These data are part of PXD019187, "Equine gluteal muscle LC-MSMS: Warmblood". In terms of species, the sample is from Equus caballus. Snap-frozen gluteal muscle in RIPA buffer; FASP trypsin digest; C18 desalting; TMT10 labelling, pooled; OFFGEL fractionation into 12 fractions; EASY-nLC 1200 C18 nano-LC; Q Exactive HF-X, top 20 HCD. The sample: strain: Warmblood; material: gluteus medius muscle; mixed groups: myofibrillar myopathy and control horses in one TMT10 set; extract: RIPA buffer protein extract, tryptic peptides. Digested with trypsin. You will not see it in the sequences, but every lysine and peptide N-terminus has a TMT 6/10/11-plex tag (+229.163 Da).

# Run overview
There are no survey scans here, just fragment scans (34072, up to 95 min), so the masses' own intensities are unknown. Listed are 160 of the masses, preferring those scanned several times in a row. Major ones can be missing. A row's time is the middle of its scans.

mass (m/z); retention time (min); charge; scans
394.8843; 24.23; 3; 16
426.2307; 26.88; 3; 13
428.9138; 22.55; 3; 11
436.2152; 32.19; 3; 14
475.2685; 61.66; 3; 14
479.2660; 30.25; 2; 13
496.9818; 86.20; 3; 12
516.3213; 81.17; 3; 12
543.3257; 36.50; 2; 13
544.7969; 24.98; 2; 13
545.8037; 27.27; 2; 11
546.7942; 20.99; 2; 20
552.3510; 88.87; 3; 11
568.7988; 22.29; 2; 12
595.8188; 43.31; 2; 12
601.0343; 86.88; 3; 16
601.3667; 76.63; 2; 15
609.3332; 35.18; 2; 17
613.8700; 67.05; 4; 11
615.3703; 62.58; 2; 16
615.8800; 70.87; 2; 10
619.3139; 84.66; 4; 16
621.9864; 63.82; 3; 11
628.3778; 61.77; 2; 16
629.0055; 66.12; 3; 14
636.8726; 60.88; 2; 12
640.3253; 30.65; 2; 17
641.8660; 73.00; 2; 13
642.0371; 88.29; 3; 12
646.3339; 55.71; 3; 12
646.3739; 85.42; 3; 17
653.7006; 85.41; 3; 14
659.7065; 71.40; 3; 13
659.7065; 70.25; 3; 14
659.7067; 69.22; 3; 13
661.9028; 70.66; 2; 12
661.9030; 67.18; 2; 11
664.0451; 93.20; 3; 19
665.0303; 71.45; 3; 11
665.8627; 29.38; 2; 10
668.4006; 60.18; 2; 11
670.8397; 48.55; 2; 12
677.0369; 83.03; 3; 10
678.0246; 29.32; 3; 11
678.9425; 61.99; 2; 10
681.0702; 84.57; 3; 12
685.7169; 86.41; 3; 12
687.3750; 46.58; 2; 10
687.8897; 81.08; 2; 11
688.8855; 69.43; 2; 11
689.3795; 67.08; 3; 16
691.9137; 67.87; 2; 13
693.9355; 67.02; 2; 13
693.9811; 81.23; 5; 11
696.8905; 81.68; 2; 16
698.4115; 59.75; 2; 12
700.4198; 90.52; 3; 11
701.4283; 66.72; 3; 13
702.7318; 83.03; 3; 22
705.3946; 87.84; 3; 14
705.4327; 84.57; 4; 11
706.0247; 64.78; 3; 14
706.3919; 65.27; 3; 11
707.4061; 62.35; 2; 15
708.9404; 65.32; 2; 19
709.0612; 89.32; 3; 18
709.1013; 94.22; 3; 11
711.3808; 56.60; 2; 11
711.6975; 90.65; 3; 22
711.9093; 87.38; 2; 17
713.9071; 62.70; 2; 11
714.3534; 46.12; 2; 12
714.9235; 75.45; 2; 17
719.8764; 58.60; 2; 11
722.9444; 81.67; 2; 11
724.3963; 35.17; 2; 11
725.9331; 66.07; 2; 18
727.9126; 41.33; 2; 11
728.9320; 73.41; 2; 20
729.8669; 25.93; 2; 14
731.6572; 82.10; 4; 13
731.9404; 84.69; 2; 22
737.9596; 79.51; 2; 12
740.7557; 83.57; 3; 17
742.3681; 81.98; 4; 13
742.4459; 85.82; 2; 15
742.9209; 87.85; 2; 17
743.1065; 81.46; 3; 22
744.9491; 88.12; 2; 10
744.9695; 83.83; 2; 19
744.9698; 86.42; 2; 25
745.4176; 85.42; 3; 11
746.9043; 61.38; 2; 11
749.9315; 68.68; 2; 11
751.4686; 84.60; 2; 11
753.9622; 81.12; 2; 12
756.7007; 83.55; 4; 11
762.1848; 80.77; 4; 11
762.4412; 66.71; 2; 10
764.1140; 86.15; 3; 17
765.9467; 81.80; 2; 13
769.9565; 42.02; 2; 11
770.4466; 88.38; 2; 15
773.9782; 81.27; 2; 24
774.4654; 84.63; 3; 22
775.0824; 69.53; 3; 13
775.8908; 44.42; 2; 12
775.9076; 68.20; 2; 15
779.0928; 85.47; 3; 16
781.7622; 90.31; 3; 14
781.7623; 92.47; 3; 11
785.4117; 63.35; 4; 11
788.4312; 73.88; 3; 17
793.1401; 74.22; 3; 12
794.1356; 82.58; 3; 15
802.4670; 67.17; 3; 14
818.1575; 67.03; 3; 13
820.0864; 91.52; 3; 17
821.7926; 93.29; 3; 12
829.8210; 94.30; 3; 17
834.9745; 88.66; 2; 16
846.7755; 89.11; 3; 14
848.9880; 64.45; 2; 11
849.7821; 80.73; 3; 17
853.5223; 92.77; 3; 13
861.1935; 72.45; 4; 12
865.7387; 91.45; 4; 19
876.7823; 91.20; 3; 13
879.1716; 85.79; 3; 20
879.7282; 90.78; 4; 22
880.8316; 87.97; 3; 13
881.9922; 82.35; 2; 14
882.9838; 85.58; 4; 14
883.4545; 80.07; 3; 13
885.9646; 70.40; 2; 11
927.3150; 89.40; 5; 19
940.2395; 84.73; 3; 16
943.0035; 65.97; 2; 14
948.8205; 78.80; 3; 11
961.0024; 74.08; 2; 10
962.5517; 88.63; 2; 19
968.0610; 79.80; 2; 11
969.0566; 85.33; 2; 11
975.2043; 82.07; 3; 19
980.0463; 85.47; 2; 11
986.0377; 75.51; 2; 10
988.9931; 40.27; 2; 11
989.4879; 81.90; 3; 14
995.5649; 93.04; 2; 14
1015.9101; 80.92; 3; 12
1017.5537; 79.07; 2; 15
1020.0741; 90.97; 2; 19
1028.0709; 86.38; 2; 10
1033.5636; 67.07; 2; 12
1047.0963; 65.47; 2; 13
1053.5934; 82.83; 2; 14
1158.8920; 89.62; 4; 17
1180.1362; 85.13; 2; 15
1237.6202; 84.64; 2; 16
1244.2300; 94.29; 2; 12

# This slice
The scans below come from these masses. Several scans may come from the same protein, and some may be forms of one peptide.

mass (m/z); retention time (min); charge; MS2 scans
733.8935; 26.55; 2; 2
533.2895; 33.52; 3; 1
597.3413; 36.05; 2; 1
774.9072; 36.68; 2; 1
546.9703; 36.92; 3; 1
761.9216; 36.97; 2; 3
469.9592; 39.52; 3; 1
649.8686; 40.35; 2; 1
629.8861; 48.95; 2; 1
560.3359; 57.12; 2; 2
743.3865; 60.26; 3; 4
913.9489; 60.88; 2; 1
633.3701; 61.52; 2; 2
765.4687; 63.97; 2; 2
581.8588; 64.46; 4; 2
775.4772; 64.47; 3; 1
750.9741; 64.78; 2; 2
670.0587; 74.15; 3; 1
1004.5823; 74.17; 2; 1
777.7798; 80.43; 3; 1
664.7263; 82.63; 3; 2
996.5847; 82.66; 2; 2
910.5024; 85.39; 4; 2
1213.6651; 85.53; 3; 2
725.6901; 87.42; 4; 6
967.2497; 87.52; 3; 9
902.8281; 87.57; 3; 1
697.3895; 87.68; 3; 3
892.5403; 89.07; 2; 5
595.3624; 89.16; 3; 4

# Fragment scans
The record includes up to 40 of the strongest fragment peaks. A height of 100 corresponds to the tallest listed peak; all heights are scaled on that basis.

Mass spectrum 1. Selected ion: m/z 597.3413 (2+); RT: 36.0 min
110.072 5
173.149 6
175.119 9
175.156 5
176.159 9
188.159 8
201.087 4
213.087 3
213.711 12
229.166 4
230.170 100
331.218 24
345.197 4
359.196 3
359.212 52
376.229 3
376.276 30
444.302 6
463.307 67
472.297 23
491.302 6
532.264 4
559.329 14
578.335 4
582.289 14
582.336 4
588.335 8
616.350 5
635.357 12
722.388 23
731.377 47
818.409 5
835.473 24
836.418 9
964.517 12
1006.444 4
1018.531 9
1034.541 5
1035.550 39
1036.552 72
Best hit: ELSGDSK (confidence 99%)
Source protein: Titin (TTN, A0A9L0SSX3)
Peak annotations:
230.170 cleaved tag
331.218 a_1
359.212 b_1
376.276 y_1
444.302 a_2
463.307 y_2
472.297 b_2
559.329 b_3
578.335 y_3
588.335 precursor-H2O^2
616.350 b_4
635.357 y_4
722.388 y_5
731.377 b_5
818.409 b_6
835.473 y_6

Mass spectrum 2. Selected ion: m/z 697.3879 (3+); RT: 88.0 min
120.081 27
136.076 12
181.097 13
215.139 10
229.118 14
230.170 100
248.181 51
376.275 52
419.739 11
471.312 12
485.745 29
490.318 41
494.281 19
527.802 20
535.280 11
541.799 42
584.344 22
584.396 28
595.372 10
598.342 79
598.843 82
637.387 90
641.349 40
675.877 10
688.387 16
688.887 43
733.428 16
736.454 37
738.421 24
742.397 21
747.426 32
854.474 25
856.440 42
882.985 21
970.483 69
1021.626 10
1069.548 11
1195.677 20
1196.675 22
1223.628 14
Best hit: TYFTNNVATLVFNK (confidence 99%)
Source protein: Titin (TTN, A0A9L0SSX3)
Peak annotations:
120.081 Imm-F
136.076 Imm-Y
230.170 cleaved tag
376.275 y_1
490.318 y_2
494.281 b_2
637.387 y_3
641.349 b_3
736.454 y_4
742.397 b_4
856.440 b_5
970.483 b_6
1021.626 y_7
1069.548 b_7
1223.628 b_9-H2O

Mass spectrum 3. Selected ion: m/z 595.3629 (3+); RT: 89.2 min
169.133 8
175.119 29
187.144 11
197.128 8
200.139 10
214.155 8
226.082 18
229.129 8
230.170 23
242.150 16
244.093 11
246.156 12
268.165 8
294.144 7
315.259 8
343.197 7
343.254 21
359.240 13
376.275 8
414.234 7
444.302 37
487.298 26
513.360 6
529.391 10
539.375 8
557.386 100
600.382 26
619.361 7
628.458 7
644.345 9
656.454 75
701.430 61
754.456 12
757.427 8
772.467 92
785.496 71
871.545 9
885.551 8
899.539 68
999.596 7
Best hit: ITLVENIATLQIAR (confidence 99%)
Source protein: Titin (TTN, A0A9L0SSX3)
Peak annotations:
175.119 y_1
214.155 int. LQ-CO
226.082 int. EN-H2O
229.129 y_2-NH3
230.170 cleaved tag
242.150 int. LQ
244.093 int. EN
246.156 y_2
315.259 a_1
343.197 int. TLQ
343.254 b_1
359.240 y_3
414.234 int. ATLQ
444.302 b_2
487.298 y_4
529.391 a_3
539.375 b_3-H2O
557.386 b_3
600.382 y_5
628.458 a_4
656.454 b_4
701.430 y_6
754.456 y_7-H2O
772.467 y_7
785.496 b_5
871.545 a_6
885.551 y_8
899.539 b_6
999.596 y_9

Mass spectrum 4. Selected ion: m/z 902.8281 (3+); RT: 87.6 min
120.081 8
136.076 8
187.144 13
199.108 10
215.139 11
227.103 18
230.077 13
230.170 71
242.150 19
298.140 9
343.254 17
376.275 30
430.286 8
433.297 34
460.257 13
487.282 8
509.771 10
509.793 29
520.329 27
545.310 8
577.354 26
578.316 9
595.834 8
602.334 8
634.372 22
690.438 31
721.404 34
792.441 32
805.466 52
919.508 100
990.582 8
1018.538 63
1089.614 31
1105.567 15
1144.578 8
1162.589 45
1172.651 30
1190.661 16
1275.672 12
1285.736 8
Best hit: ISFIDNVATLQLGSPEASNSGK (confidence 99%)
Source protein: Titin (TTN, A0A9L0SSX3)
Peak annotations:
120.081 Imm-F
187.144 int. TL-CO
199.108 int. PE-CO
215.139 int. TL
227.103 int. PE
230.077 int. DN
230.170 cleaved tag
242.150 int. LQ
298.140 int. PEA
343.254 b_1
376.275 y_1
430.286 b_2
433.297 y_2
509.771 y_8^2
520.329 y_3
577.354 b_3
634.372 y_4
690.438 b_4
721.404 y_5
792.441 y_6
805.466 b_5
919.508 b_6
1018.538 y_8
1089.614 b_8
1105.567 y_9
1144.578 y_10-H2O
1162.589 y_10
1172.651 b_9-H2O
1190.661 b_9
1275.672 y_11
1285.736 b_10-H2O

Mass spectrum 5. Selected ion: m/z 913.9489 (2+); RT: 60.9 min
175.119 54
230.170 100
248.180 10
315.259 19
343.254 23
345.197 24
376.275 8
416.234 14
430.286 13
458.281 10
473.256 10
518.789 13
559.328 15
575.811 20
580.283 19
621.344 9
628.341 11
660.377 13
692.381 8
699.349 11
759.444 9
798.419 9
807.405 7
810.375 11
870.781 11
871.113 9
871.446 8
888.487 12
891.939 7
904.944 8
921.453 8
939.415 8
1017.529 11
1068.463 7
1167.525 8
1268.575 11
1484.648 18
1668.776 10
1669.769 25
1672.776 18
Best hit: LSETVEETEGNSFR (confidence 99%)
Source protein: Titin (TTN, A0A9L0SSX3)
Peak annotations:
175.119 y_1
230.170 cleaved tag
315.259 a_1
343.254 b_1
430.286 b_2
559.328 b_3
580.283 y_5
660.377 b_4
759.444 b_5
810.375 y_7
888.487 b_6
904.944 precursor-H2O^2
939.415 y_8
1017.529 b_7
1068.463 y_9
1167.525 y_10
1268.575 y_11
1484.648 y_13

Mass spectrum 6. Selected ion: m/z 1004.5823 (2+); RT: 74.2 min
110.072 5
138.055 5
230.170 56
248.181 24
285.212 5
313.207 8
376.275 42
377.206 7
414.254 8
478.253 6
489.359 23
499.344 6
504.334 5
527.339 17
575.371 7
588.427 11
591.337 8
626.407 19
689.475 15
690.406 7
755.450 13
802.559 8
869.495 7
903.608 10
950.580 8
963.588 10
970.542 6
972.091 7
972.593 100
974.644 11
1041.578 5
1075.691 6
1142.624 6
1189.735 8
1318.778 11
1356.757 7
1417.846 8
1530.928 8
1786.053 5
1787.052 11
Best hit: M[Oxidation]TLVENTATLTVLK (confidence 99%)
Source protein: Titin (TTN, A0A9L0SSX3)
Peak annotations:
230.170 cleaved tag
376.275 y_1
377.206 b_1
414.254 b_2-CH4SO
478.253 b_2
489.359 y_2
527.339 b_3-CH4SO
588.427 y_3
591.337 b_3
626.407 b_4-CH4SO
689.475 y_4
690.406 b_4
755.450 b_5-CH4SO
802.559 y_5
869.495 b_6-CH4SO
903.608 y_6
970.542 b_7-CH4SO
972.593 precursor-CH4SO^2
974.644 y_7
1041.578 b_8-CH4SO
1075.691 y_8
1142.624 b_9-CH4SO
1189.735 y_9
1318.778 y_10
1356.757 b_11-CH4SO
1417.846 y_11
1530.928 y_12

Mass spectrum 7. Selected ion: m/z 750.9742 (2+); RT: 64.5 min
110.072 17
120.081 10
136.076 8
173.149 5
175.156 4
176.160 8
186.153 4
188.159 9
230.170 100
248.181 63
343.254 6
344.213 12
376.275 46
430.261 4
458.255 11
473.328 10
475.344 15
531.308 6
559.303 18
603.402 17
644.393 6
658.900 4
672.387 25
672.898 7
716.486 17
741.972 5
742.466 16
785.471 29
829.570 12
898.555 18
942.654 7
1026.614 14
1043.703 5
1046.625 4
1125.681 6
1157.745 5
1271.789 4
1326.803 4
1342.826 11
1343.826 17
Best hit: NNTLLLQVK (confidence 99%)
Source protein: Titin (TTN, A0A9L0SSX3)
Peak annotations:
230.170 cleaved tag
344.213 b_1
376.275 y_1
430.261 a_2
458.255 b_2
475.344 y_2
531.308 a_3
559.303 b_3
603.402 y_3
644.393 a_4
672.387 b_4
716.486 y_4
741.972 precursor-H2O^2
742.466 precursor-NH3^2
785.471 b_5
829.570 y_5
898.555 b_6
942.654 y_6
1026.614 b_7
1043.703 y_7
1125.681 b_8
1157.745 y_8

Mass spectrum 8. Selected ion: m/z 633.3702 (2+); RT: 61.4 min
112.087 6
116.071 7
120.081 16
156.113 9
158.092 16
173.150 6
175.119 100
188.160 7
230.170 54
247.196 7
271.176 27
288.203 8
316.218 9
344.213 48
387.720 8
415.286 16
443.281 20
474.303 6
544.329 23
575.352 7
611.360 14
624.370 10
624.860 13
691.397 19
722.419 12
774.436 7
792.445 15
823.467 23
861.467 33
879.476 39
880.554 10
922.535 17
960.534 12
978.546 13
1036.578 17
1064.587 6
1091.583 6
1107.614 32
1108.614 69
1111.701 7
Best hit: NVTFTSVIR (confidence 99%)
Source protein: Titin (TTN, A0A9L0SSX3)
Peak annotations:
112.087 Imm-R-NH3
120.081 Imm-F
158.092 y_1-NH3
175.119 y_1
230.170 cleaved tag
271.176 y_2-NH3
288.203 y_2
316.218 a_1
344.213 b_1
415.286 a_2
443.281 b_2
474.303 y_4
544.329 b_3
575.352 y_5
624.370 precursor-H2O^2
624.860 precursor-NH3^2
691.397 b_4
722.419 y_6
774.436 b_5-H2O
792.445 b_5
823.467 y_7
861.467 b_6-H2O
879.476 b_6
922.535 y_8
960.534 b_7-H2O
978.546 b_7

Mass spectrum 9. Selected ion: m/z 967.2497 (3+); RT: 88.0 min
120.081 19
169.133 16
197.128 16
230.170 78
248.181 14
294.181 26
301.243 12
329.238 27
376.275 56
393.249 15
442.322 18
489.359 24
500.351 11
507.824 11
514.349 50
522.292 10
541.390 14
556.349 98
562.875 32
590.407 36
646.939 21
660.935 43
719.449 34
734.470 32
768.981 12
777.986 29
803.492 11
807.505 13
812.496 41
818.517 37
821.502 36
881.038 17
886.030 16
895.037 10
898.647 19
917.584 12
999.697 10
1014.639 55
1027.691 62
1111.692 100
Best hit: VIVKEPPVFSSFPPVVETLK (confidence 99%)
Source protein: Titin (TTN, A0A9L0SSX3)
Peak annotations:
120.081 Imm-F
169.133 int. PV-CO
197.128 int. PV
230.170 cleaved tag
294.181 int. PPV
301.243 a_1
329.238 b_1
376.275 y_1
393.249 int. PPVV
442.322 b_2
489.359 y_2
507.824 y_7^2
514.349 b_5^2
522.292 int. PPVVE
541.390 b_3
556.349 y_8^2
562.875 b_6^2
590.407 y_3
660.935 b_8^2
719.449 y_4
734.470 b_9^2
768.981 b_10-H2O^2
777.986 b_10^2
812.496 b_11-H2O^2
818.517 y_5
821.502 b_11^2
886.030 b_12-H2O^2
895.037 b_12^2
898.647 b_4
917.584 y_6
999.697 a_5
1014.639 y_7
1027.691 b_5
1111.692 y_8

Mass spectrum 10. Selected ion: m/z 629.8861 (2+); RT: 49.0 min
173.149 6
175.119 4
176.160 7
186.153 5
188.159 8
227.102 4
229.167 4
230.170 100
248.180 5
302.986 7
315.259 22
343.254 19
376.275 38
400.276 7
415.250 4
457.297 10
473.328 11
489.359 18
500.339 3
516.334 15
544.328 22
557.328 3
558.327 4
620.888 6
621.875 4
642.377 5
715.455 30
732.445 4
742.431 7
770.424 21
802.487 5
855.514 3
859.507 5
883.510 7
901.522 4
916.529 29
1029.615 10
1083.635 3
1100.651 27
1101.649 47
Best hit: IGGSPEIK (confidence 99%)
Source protein: Titin (TTN, A0A9L0SSX3)
Peak annotations:
227.102 int. PE
230.170 cleaved tag
315.259 a_1
343.254 b_1
376.275 y_1
400.276 b_2
457.297 b_3
489.359 y_2
516.334 a_4
544.328 b_4
620.888 precursor-H2O^2
715.455 y_4
742.431 a_6
770.424 b_6
802.487 y_5
855.514 a_7
859.507 y_6
883.510 b_7
916.529 y_7

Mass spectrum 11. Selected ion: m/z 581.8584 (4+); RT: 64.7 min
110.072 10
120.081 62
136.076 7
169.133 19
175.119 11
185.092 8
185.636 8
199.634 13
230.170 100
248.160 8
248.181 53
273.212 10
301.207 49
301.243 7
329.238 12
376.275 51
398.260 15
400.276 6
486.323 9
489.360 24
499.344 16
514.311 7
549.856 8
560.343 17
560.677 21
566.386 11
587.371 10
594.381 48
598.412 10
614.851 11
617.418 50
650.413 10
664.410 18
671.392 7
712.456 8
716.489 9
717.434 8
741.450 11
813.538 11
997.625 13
Best hit: APPVFTQKPSPVGALK (confidence 99%)
Source protein: Titin (TTN, A0A9L0SSX3)
Peak annotations:
120.081 Imm-F
185.092 int. PS
230.170 cleaved tag
273.212 a_1
301.207 b_1
376.275 y_1
398.260 b_2
486.323 int. QK
489.360 y_2
566.386 a_4
587.371 int. TQK
594.381 b_4
617.418 y_4
664.410 b_8^2
716.489 y_5
741.450 b_5
813.538 y_6
997.625 y_8

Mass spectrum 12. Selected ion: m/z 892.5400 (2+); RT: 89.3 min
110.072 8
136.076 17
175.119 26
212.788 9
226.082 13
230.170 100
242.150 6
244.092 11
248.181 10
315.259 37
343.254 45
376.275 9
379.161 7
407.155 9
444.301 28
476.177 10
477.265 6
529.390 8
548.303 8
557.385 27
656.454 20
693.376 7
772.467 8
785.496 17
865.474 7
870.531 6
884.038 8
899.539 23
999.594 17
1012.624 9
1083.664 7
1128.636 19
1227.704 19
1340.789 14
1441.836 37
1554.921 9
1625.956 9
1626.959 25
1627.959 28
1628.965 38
The same neutral mass as scan 3, at another charge and at about the same time. Recurring here: scan 3's b_2, b_3, b_4, b_5, b_6, y_1, y_7 and y_9.
Best hit: ITLVENIATLQIAR (confidence 99%)
Source protein: Titin (TTN, A0A9L0SSX3)
Peak annotations:
175.119 y_1
226.082 int. EN-H2O
230.170 cleaved tag
242.150 int. LQ
244.092 int. EN
315.259 a_1
343.254 b_1
444.301 b_2
529.390 a_3
557.385 b_3
656.454 b_4
772.467 y_7
785.496 b_5
884.038 precursor-NH3^2
899.539 b_6
999.594 y_9
1012.624 b_7
1083.664 b_8
1128.636 y_10
1227.704 y_11
1340.789 y_12
1441.836 y_13

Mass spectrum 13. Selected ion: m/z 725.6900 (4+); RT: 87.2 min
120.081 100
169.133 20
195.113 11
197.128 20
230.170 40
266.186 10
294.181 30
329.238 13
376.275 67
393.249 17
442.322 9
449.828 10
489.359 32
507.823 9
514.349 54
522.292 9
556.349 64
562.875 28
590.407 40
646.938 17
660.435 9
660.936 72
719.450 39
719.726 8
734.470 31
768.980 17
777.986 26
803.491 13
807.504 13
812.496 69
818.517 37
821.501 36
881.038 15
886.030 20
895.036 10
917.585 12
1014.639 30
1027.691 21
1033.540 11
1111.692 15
Same neutral mass as scan 9, in a different charge state. Recurring here: scan 9's y_3, y_4, y_5, y_6, y_7, y_7^2, y_8 and y_8^2.
Best hit: VIVKEPPVFSSFPPVVETLK (confidence 99%)
Source protein: Titin (TTN, A0A9L0SSX3)
Peak annotations:
120.081 Imm-F
169.133 int. PV-CO
195.113 int. PP
197.128 int. PV
230.170 cleaved tag
294.181 int. PPV
329.238 b_1
376.275 y_1
393.249 int. PPVV
442.322 b_2
449.828 b_4^2
489.359 y_2
507.823 y_7^2
514.349 b_5^2
522.292 int. PPVVE
556.349 y_8^2
562.875 b_6^2
590.407 y_3
660.936 b_8^2
719.450 y_4
734.470 b_9^2
768.980 b_10-H2O^2
777.986 b_10^2
812.496 b_11-H2O^2
818.517 y_5
821.501 b_11^2
886.030 b_12-H2O^2
895.036 b_12^2
917.585 y_6
1014.639 y_7
1027.691 b_5
1111.692 y_8

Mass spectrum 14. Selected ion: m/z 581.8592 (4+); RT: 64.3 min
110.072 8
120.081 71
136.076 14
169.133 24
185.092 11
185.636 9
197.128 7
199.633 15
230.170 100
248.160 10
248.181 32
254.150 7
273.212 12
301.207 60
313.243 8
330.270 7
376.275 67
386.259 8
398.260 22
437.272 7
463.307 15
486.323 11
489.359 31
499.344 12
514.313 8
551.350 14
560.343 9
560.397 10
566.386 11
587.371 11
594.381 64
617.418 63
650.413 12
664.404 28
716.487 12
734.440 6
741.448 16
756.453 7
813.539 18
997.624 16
The same precursor as scan 11 and at about the same time. Shared peaks include that scan's b_5, b_8^2, y_1, y_2, y_4, y_5, y_6 and y_8.
Best hit: APPVFTQKPSPVGALK (confidence 99%)
Source protein: Titin (TTN, A0A9L0SSX3)
Peak annotations:
120.081 Imm-F
169.133 int. PV-CO
185.092 int. PS
197.128 int. PV
230.170 cleaved tag
254.150 int. PVG
273.212 a_1
301.207 b_1
376.275 y_1
398.260 b_2
486.323 int. QK
489.359 y_2
560.397 y_3
566.386 a_4
587.371 int. TQK
594.381 b_4
617.418 y_4
664.404 b_8^2
716.487 y_5
734.440 int. FTQK
741.448 b_5
756.453 b_10^2
813.539 y_6
997.624 y_8

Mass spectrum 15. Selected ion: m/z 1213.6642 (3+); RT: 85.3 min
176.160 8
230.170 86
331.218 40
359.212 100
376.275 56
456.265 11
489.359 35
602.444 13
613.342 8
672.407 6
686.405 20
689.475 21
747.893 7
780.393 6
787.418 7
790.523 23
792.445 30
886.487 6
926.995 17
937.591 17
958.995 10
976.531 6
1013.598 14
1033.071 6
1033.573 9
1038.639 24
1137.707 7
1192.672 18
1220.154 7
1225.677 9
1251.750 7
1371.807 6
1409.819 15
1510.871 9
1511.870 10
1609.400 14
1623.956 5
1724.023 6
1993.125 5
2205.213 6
Best hit: EPPSFVQKPDAM[Oxidation]DVLTGTNVTFTSIIK (confidence 99%)
Source protein: Titin (TTN, A0A9L0SSX3)
Peak annotations:
230.170 cleaved tag
331.218 a_1
359.212 b_1
376.275 y_1
456.265 b_2
489.359 y_2
602.444 y_3
686.405 b_8^2
689.475 y_4
787.418 b_5
790.523 y_5
792.445 b_10^2
886.487 b_6
937.591 y_6
958.995 b_13^2
1038.639 y_7
1137.707 y_8
1251.750 y_9
1371.807 b_8
1409.819 y_11
1510.871 y_12
1511.870 y_12 13C
1623.956 y_13

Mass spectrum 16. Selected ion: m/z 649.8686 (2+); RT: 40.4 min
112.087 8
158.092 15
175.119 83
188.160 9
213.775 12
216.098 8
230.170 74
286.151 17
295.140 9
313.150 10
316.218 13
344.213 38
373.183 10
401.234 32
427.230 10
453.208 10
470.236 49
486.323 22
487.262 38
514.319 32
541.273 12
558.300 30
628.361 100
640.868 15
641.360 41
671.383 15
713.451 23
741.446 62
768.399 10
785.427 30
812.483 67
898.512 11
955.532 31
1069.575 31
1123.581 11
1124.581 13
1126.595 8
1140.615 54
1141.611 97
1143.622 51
Best hit: NGINIAPSQR (confidence 99%)
Source protein: Titin (TTN, A0A9L0SSX3)
Peak annotations:
112.087 Imm-R-NH3
158.092 y_1-NH3
175.119 y_1
216.098 int. SQ
230.170 cleaved tag
286.151 y_2-NH3
295.140 int. PSQ-H2O
313.150 int. PSQ
316.218 a_1
344.213 b_1
373.183 y_3-NH3
401.234 b_2
470.236 y_4-NH3
486.323 a_3
487.262 y_4
514.319 b_3
541.273 y_5-NH3
558.300 y_5
628.361 b_4
640.868 precursor-H2O^2
641.360 precursor-NH3^2
671.383 y_6
713.451 a_5
741.446 b_5
768.399 y_7-NH3
785.427 y_7
812.483 b_6
898.512 y_8
955.532 y_9

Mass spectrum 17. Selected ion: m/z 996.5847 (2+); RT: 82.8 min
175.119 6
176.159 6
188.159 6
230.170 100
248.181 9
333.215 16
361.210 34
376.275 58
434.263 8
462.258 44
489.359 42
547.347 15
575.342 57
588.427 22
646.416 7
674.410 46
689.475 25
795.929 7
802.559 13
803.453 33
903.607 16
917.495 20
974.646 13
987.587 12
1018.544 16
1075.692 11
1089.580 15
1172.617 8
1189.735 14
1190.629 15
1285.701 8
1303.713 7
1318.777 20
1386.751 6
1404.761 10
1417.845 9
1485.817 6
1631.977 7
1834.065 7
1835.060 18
Compared with scan 6, this peptide measures about 16.00 Da lighter. Shared peaks include scan 6's y_4, y_5, y_6, y_7, y_8, y_9, y_10 and y_11. Shifted by that mass: scan 6's b_1 to 361.210, b_2 to 462.258, b_3 to 575.342, b_4 to 674.410.
Best hit: MTLVENTATLTVLK (confidence 99%)
Source protein: Titin (TTN, A0A9L0SSX3)
Peak annotations:
230.170 cleaved tag
333.215 a_1
361.210 b_1
376.275 y_1
434.263 a_2
462.258 b_2
489.359 y_2
547.347 a_3
575.342 b_3
588.427 y_3
646.416 a_4
674.410 b_4
689.475 y_4
802.559 y_5
803.453 b_5
903.607 y_6
917.495 b_6
974.646 y_7
987.587 precursor-H2O^2
1018.544 b_7
1075.692 y_8
1089.580 b_8
1172.617 b_9-H2O
1189.735 y_9
1190.629 b_9
1285.701 b_10-H2O
1303.713 b_10
1318.777 y_10
1386.751 b_11-H2O
1404.761 b_11
1417.845 y_11
1485.817 b_12-H2O
1631.977 y_13

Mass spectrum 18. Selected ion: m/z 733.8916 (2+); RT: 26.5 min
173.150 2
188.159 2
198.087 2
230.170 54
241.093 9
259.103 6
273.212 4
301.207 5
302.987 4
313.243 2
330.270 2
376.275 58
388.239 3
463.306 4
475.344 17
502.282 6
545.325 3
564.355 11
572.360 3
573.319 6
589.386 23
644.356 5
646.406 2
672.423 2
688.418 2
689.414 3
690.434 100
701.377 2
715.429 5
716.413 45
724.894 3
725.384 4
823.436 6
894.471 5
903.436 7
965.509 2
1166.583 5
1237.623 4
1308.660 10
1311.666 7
Best hit: ASNAAGSDTSK (confidence 99%)
Source protein: Titin (TTN, A0A9L0SSX3)
Peak annotations:
230.170 cleaved tag
273.212 a_1
301.207 b_1
376.275 y_1
388.239 b_2
463.306 y_2
502.282 b_3
545.325 a_4
564.355 y_3
573.319 b_4
644.356 b_5
701.377 b_6
724.894 precursor-H2O^2
725.384 precursor-NH3^2
823.436 y_6
894.471 y_7
903.436 b_8
965.509 y_8
1166.583 y_10

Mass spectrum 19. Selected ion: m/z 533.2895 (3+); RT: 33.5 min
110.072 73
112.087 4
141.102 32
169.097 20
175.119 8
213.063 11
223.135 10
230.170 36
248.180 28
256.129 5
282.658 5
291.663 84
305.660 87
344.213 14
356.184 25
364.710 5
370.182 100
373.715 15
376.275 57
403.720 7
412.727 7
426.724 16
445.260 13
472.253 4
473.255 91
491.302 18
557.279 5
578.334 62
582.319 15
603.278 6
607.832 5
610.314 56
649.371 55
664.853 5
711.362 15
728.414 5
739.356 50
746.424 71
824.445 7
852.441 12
Best hit: NEHELPASDK (confidence 99%)
Source protein: Titin (TTN, A0A9L0SSX3)
Peak annotations:
110.072 Imm-H
141.102 int. PA-CO
169.097 int. PA
230.170 cleaved tag
256.129 int. PAS
305.660 b_3^2
344.213 b_1
364.710 y_5-H2O^2
370.182 b_4^2
373.715 y_5^2
376.275 y_1
426.724 b_5^2
445.260 a_2
473.255 b_2
491.302 y_2
578.334 y_3
582.319 a_3
610.314 b_3
649.371 y_4
711.362 a_4
728.414 y_5-H2O
739.356 b_4
746.424 y_5
824.445 a_5
852.441 b_5

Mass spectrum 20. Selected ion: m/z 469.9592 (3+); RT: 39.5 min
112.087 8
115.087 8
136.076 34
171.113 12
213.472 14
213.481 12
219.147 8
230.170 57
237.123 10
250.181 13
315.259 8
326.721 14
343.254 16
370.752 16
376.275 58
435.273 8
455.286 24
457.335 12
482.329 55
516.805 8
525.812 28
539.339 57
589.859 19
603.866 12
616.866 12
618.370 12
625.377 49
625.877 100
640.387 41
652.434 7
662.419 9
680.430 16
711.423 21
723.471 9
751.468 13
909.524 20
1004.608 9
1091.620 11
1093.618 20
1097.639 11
Best hit: LRPTATYK (confidence 99%)
Source protein: Titin (TTN, A0A9L0SSX3)
Peak annotations:
112.087 Imm-R-NH3
136.076 Imm-Y
230.170 cleaved tag
250.181 b_2^2
315.259 a_1
343.254 b_1
376.275 y_1
435.273 b_6^2
482.329 b_2-NH3
516.805 b_7^2
539.339 y_2
640.387 y_3
680.430 b_4-NH3
711.423 y_4
751.468 b_5-NH3
909.524 y_6

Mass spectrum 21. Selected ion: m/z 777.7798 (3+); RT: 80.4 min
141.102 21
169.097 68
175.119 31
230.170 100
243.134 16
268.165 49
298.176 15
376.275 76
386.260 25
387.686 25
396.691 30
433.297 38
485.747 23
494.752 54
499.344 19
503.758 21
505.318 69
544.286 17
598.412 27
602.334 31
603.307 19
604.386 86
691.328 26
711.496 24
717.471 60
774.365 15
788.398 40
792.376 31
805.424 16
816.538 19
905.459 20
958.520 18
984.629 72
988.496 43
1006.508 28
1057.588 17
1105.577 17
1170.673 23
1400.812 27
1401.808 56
Best hit: ENM[Oxidation]ATLTVLEPAVIVEK (confidence 99%)
Source protein: Titin (TTN, A0A9L0SSX3)
Peak annotations:
230.170 cleaved tag
268.165 int. PAV
376.275 y_1
505.318 y_2
604.386 y_3
691.328 b_4
717.471 y_4
774.365 b_5-H2O
792.376 b_5
816.538 y_5
905.459 b_6
984.629 y_7
988.496 b_7-H2O
1006.508 b_7
1105.577 b_8

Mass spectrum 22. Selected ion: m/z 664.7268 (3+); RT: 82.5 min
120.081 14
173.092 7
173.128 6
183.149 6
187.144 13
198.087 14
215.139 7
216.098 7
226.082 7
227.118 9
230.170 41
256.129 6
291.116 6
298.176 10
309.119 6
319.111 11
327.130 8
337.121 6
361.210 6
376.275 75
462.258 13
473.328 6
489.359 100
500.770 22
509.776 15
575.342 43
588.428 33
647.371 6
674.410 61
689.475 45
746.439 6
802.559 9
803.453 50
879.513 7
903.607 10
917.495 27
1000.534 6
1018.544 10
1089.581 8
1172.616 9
The same neutral mass as scan 17, at another charge and at about the same time. Shared peaks include scan 17's b_7, b_8, y_1, y_2, y_3, y_4, y_5 and y_6.
Best hit: MTLVENTATLTVLK (confidence 99%)
Source protein: Titin (TTN, A0A9L0SSX3)
Peak annotations:
173.092 int. TA
187.144 int. TL-CO
198.087 int. NT-H2O
215.139 int. TL
216.098 int. NT
230.170 cleaved tag
361.210 b_1
376.275 y_1
462.258 b_2
489.359 y_2
575.342 b_3
588.428 y_3
674.410 b_4
689.475 y_4
802.559 y_5
803.453 b_5
903.607 y_6
917.495 b_6
1000.534 b_7-H2O
1018.544 b_7
1089.581 b_8
1172.616 b_9-H2O

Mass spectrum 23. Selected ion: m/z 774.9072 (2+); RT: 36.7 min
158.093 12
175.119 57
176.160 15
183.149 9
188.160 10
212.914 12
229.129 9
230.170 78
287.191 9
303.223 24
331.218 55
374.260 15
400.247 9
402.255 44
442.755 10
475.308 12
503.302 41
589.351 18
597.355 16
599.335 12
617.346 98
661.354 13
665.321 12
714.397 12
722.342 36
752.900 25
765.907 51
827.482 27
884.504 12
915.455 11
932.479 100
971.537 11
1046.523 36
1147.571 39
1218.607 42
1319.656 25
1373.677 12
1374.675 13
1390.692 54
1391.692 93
Best hit: TATNPIGSASSSAR (confidence 99%)
Source protein: Titin (TTN, A0A9L0SSX3)
Peak annotations:
158.093 y_1-NH3
175.119 y_1
229.129 y_2-NH3
230.170 cleaved tag
303.223 a_1
331.218 b_1
374.260 a_2
402.255 b_2
475.308 a_3
503.302 b_3
589.351 a_4
599.335 b_4-H2O
617.346 b_4
665.321 y_7
714.397 b_5
722.342 y_8
765.907 precursor-H2O^2
827.482 b_6
884.504 b_7
915.455 y_10-NH3
932.479 y_10
971.537 b_8
1046.523 y_11
1147.571 y_12
1218.607 y_13

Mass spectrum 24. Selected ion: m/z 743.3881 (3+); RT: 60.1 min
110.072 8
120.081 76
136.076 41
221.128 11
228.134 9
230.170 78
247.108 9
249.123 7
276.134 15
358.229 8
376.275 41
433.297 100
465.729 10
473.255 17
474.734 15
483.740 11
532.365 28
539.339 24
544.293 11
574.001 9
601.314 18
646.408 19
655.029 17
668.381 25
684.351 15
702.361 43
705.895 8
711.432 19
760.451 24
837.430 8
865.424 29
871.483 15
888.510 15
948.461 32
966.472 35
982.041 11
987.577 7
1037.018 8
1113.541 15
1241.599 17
Best hit: QDAGTYTFQVQNNVGK (confidence 99%)
Source protein: Titin (TTN, A0A9L0SSX3)
Peak annotations:
120.081 Imm-F
136.076 Imm-Y
221.128 int. TF-CO
228.134 int. QV
230.170 cleaved tag
249.123 int. TF
276.134 int. FQ
358.229 b_1
376.275 y_1
433.297 y_2
473.255 b_2
532.365 y_3
544.293 b_3
601.314 b_4
646.408 y_4
684.351 b_5-H2O
702.361 b_5
760.451 y_5
837.430 a_6
865.424 b_6
871.483 y_6-NH3
888.510 y_6
948.461 b_7-H2O
966.472 b_7
987.577 y_7
1113.541 b_8
1241.599 b_9

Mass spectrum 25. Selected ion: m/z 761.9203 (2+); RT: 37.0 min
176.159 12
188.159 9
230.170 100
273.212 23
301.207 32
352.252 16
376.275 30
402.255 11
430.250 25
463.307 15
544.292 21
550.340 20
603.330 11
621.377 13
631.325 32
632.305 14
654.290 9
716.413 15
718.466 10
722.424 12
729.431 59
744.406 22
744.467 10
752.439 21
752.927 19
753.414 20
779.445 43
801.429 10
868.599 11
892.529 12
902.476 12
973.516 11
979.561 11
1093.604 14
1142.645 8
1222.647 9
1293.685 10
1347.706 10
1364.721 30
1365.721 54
Best hit: AENSIGTASSK (confidence 99%)
Source protein: Titin (TTN, A0A9L0SSX3)
Peak annotations:
230.170 cleaved tag
273.212 a_1
301.207 b_1
376.275 y_1
402.255 a_2
430.250 b_2
463.307 y_2
544.292 b_3
550.340 y_3
603.330 a_4
621.377 y_4
631.325 b_4
716.413 a_5
722.424 y_5
744.406 b_5
752.927 precursor-H2O^2
753.414 precursor-NH3^2
779.445 y_6
801.429 b_6
892.529 y_7
902.476 b_7
973.516 b_8
979.561 y_8
1093.604 y_9
1222.647 y_10

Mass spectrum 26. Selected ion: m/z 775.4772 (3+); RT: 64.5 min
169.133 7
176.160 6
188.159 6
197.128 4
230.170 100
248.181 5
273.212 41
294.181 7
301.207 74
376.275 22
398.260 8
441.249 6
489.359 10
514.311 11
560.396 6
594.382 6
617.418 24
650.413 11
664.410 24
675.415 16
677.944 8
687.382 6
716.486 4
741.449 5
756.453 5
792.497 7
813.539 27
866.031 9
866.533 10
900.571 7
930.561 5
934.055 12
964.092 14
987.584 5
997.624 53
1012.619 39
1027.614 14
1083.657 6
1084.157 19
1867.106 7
Same neutral mass as scan 14, at another charge and at about the same time. The peaks in common include that scan's b_10^2, y_1, y_2, y_3, y_4, y_5, y_6 and y_8.
Best hit: APPVFTQKPSPVGALK (confidence 99%)
Source protein: Titin (TTN, A0A9L0SSX3)
Peak annotations:
169.133 int. PV-CO
197.128 int. PV
230.170 cleaved tag
273.212 a_1
294.181 int. PPV
301.207 b_1
376.275 y_1
398.260 b_2
441.249 int. PPVF
489.359 y_2
560.396 y_3
594.382 b_4
617.418 y_4
664.410 b_8^2
675.415 y_15^3
677.944 y_9^2
716.486 y_5
741.449 b_5
756.453 b_10^2
792.497 y_11^2
813.539 y_6
866.031 y_12^2
866.533 y_12^2 13C
900.571 y_7
930.561 int. PVFTQK
964.092 y_14^2
997.624 y_8
1012.619 y_15^2

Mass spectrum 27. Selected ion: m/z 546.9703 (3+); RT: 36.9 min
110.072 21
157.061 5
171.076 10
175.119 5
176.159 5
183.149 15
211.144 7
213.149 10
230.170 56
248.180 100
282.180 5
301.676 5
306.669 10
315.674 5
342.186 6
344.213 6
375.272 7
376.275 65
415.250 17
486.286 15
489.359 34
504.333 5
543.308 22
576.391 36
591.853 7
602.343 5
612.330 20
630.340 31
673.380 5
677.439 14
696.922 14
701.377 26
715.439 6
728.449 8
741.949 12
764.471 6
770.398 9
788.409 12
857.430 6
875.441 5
Best hit: NAAGSASSSTSLK (confidence 99%)
Source protein: Titin (TTN, A0A9L0SSX3)
Peak annotations:
230.170 cleaved tag
344.213 b_1
376.275 y_1
415.250 b_2
486.286 b_3
489.359 y_2
543.308 b_4
576.391 y_3
602.343 a_5
612.330 b_5-H2O
630.340 b_5
673.380 a_6
677.439 y_4
701.377 b_6
764.471 y_5
770.398 b_7-H2O
788.409 b_7
857.430 b_8-H2O
875.441 b_8

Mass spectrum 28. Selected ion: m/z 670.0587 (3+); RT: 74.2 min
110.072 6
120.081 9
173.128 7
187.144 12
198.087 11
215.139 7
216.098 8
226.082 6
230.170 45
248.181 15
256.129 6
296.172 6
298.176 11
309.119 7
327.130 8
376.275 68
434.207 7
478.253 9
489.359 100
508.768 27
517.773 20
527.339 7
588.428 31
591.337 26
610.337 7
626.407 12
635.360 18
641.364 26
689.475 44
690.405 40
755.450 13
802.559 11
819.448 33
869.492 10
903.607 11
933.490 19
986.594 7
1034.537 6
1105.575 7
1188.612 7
Same neutral mass as scan 6, at another charge and at about the same time. Recurring here: that scan's b_3, b_4, y_1, y_2, y_3, y_4, y_5 and y_6.
Best hit: M[Oxidation]TLVENTATLTVLK (confidence 99%)
Source protein: Titin (TTN, A0A9L0SSX3)
Peak annotations:
187.144 int. TL-CO
198.087 int. NT-H2O
215.139 int. TL
216.098 int. NT
230.170 cleaved tag
376.275 y_1
478.253 b_2
489.359 y_2
527.339 b_3-CH4SO
588.428 y_3
591.337 b_3
626.407 b_4-CH4SO
689.475 y_4
690.405 b_4
755.450 b_5-CH4SO
802.559 y_5
819.448 b_5
869.492 b_6-CH4SO
903.607 y_6
933.490 b_6
1034.537 b_7
1105.575 b_8
1188.612 b_9-H2O

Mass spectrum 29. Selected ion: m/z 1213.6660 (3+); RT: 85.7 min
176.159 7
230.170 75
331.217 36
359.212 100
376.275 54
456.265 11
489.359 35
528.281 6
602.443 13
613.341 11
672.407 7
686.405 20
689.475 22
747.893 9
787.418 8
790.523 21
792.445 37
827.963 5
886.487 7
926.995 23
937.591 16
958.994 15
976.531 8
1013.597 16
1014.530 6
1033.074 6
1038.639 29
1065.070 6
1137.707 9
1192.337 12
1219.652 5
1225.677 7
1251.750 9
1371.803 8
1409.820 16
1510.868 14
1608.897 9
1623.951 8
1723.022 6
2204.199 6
Same precursor as scan 15 and at about the same time. Shared peaks include that scan's y_5, y_6, y_7, y_8, y_9, y_11, y_12 and y_13.
Best hit: EPPSFVQKPDAM[Oxidation]DVLTGTNVTFTSIIK (confidence 99%)
Source protein: Titin (TTN, A0A9L0SSX3)
Peak annotations:
230.170 cleaved tag
331.217 a_1
359.212 b_1
376.275 y_1
456.265 b_2
489.359 y_2
528.281 int. PPSFV
602.443 y_3
686.405 b_8^2
689.475 y_4
787.418 b_5
790.523 y_5
792.445 b_10^2
827.963 b_11^2
886.487 b_6
937.591 y_6
958.994 b_13^2
1038.639 y_7
1065.070 b_15^2
1137.707 y_8
1192.337 precursor-CH4SO^3
1251.750 y_9
1371.803 b_8
1409.820 y_11
1510.868 y_12
1623.951 y_13
1723.022 y_14
2204.199 y_19-CH4SO

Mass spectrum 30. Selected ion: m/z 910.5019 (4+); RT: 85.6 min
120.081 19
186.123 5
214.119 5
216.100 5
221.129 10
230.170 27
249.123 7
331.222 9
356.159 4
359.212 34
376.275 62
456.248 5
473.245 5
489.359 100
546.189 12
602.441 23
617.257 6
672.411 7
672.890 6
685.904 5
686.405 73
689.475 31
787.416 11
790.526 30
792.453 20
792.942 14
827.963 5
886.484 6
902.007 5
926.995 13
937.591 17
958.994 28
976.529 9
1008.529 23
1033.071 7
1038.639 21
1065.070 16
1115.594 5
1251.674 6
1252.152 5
Same neutral mass as scan 29, at another charge and at about the same time. Recurring here: that scan's b_15^2, y_1, y_2, y_3, y_4, y_5, y_6 and y_7.
Best hit: EPPSFVQKPDAM[Oxidation]DVLTGTNVTFTSIIK (confidence 99%)
Source protein: Titin (TTN, A0A9L0SSX3)
Peak annotations:
120.081 Imm-F
186.123 int. NV-CO
214.119 int. NV
221.129 int. TF-CO
230.170 cleaved tag
249.123 int. TF
359.212 b_1
376.275 y_1
489.359 y_2
546.189 int. PDAM[Oxidation]D
602.441 y_3
686.405 b_8^2
689.475 y_4
787.416 b_5
790.526 y_5
827.963 b_11^2
886.484 b_6
937.591 y_6
958.994 b_13^2
1008.529 b_14^2
1038.639 y_7
1065.070 b_15^2
1115.594 b_16^2

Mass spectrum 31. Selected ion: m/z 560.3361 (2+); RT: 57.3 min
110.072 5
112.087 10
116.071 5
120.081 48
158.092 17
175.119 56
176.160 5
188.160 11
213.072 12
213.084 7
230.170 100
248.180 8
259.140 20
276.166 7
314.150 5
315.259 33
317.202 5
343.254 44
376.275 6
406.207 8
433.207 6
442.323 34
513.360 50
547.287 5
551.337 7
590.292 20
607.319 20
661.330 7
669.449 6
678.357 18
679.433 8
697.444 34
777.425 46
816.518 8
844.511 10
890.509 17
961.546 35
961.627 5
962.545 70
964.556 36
Best hit: IVAPSFTR (confidence 99%)
Source protein: Titin (TTN, A0A9L0SSX3)
Peak annotations:
112.087 Imm-R-NH3
120.081 Imm-F
158.092 y_1-NH3
175.119 y_1
230.170 cleaved tag
259.140 y_2-NH3
276.166 y_2
315.259 a_1
343.254 b_1
406.207 y_3-NH3
433.207 int. PSFT
442.323 b_2
513.360 b_3
551.337 precursor-H2O^2
590.292 y_5-NH3
607.319 y_5
661.330 y_6-NH3
669.449 a_5
678.357 y_6
679.433 b_5-H2O
697.444 b_5
777.425 y_7
816.518 a_6
844.511 b_6

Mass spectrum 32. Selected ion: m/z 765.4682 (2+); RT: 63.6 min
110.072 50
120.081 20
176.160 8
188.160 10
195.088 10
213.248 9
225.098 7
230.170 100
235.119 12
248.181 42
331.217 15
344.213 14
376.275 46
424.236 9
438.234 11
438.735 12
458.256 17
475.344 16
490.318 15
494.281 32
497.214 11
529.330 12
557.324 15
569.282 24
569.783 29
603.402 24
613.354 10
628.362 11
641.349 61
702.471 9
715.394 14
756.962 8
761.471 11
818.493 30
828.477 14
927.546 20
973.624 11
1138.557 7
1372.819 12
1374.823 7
Best hit: NNVASLVINK (confidence 99%)
Source protein: Titin (TTN, A0A9L0SSX3)
Peak annotations:
230.170 cleaved tag
344.213 b_1
376.275 y_1
458.256 b_2
490.318 y_2
529.330 a_3
557.324 b_3
603.402 y_3
628.362 b_4
702.471 y_4
715.394 b_5
756.962 precursor-NH3^2
828.477 b_6
927.546 b_7
973.624 y_7

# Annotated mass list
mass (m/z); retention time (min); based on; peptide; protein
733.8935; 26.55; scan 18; ASNAAGSDTSK; TTN
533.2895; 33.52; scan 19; NEHELPASDK; TTN
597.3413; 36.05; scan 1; ELSGDSK; TTN
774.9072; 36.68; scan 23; TATNPIGSASSSAR; TTN
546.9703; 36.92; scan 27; NAAGSASSSTSLK; TTN
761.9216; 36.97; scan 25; AENSIGTASSK; TTN
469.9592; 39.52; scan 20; LRPTATYK; TTN
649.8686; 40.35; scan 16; NGINIAPSQR; TTN
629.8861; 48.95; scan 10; IGGSPEIK; TTN
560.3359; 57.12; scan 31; IVAPSFTR; TTN
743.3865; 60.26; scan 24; QDAGTYTFQVQNNVGK; TTN
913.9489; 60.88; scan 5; LSETVEETEGNSFR; TTN
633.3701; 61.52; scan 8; NVTFTSVIR; TTN
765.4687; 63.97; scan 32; NNVASLVINK; TTN
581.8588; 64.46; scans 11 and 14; APPVFTQKPSPVGALK; TTN
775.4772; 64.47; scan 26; APPVFTQKPSPVGALK; TTN
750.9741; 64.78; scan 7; NNTLLLQVK; TTN
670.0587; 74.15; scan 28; M[Oxidation]TLVENTATLTVLK; TTN
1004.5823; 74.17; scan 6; M[Oxidation]TLVENTATLTVLK; TTN
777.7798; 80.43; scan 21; ENM[Oxidation]ATLTVLEPAVIVEK; TTN
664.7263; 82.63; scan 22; MTLVENTATLTVLK; TTN
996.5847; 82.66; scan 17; MTLVENTATLTVLK; TTN
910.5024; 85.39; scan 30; EPPSFVQKPDAM[Oxidation]DVLTGTNVTFTSIIK; TTN
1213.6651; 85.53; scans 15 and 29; EPPSFVQKPDAM[Oxidation]DVLTGTNVTFTSIIK; TTN
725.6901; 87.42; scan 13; VIVKEPPVFSSFPPVVETLK; TTN
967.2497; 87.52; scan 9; VIVKEPPVFSSFPPVVETLK; TTN
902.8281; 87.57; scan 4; ISFIDNVATLQLGSPEASNSGK; TTN
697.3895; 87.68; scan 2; TYFTNNVATLVFNK; TTN
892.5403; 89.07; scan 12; ITLVENIATLQIAR; TTN
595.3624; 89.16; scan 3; ITLVENIATLQIAR; TTN

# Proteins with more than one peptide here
- Scans 1, 2, 3, 4, 5, 6, 7, 8, 9, 10, 11, 12, 13, 14, 15, 16, 17, 18, 19, 20, 21, 22, 23, 24, 25, 26, 27, 28, 29, 30, 31 and 32: 23 peptides of Titin (TTN, A0A9L0SSX3). These scans cover residues 5319-5328, 5370-5389, 5518-5531, 5552-5568, 5628-5643, 5768-5776, 5986-5999, 6012-6022, 6315-6330, 6459-6480, 6543-6549, 6931-6940, 7119-7132, 7188-7195, 7241-7253, 7538-7545, 7632-7658, 7763-7772, 7860-7867, 7989-8002, 8114-8127, 8161-8169 and 8279-8289 of its 33401 residues.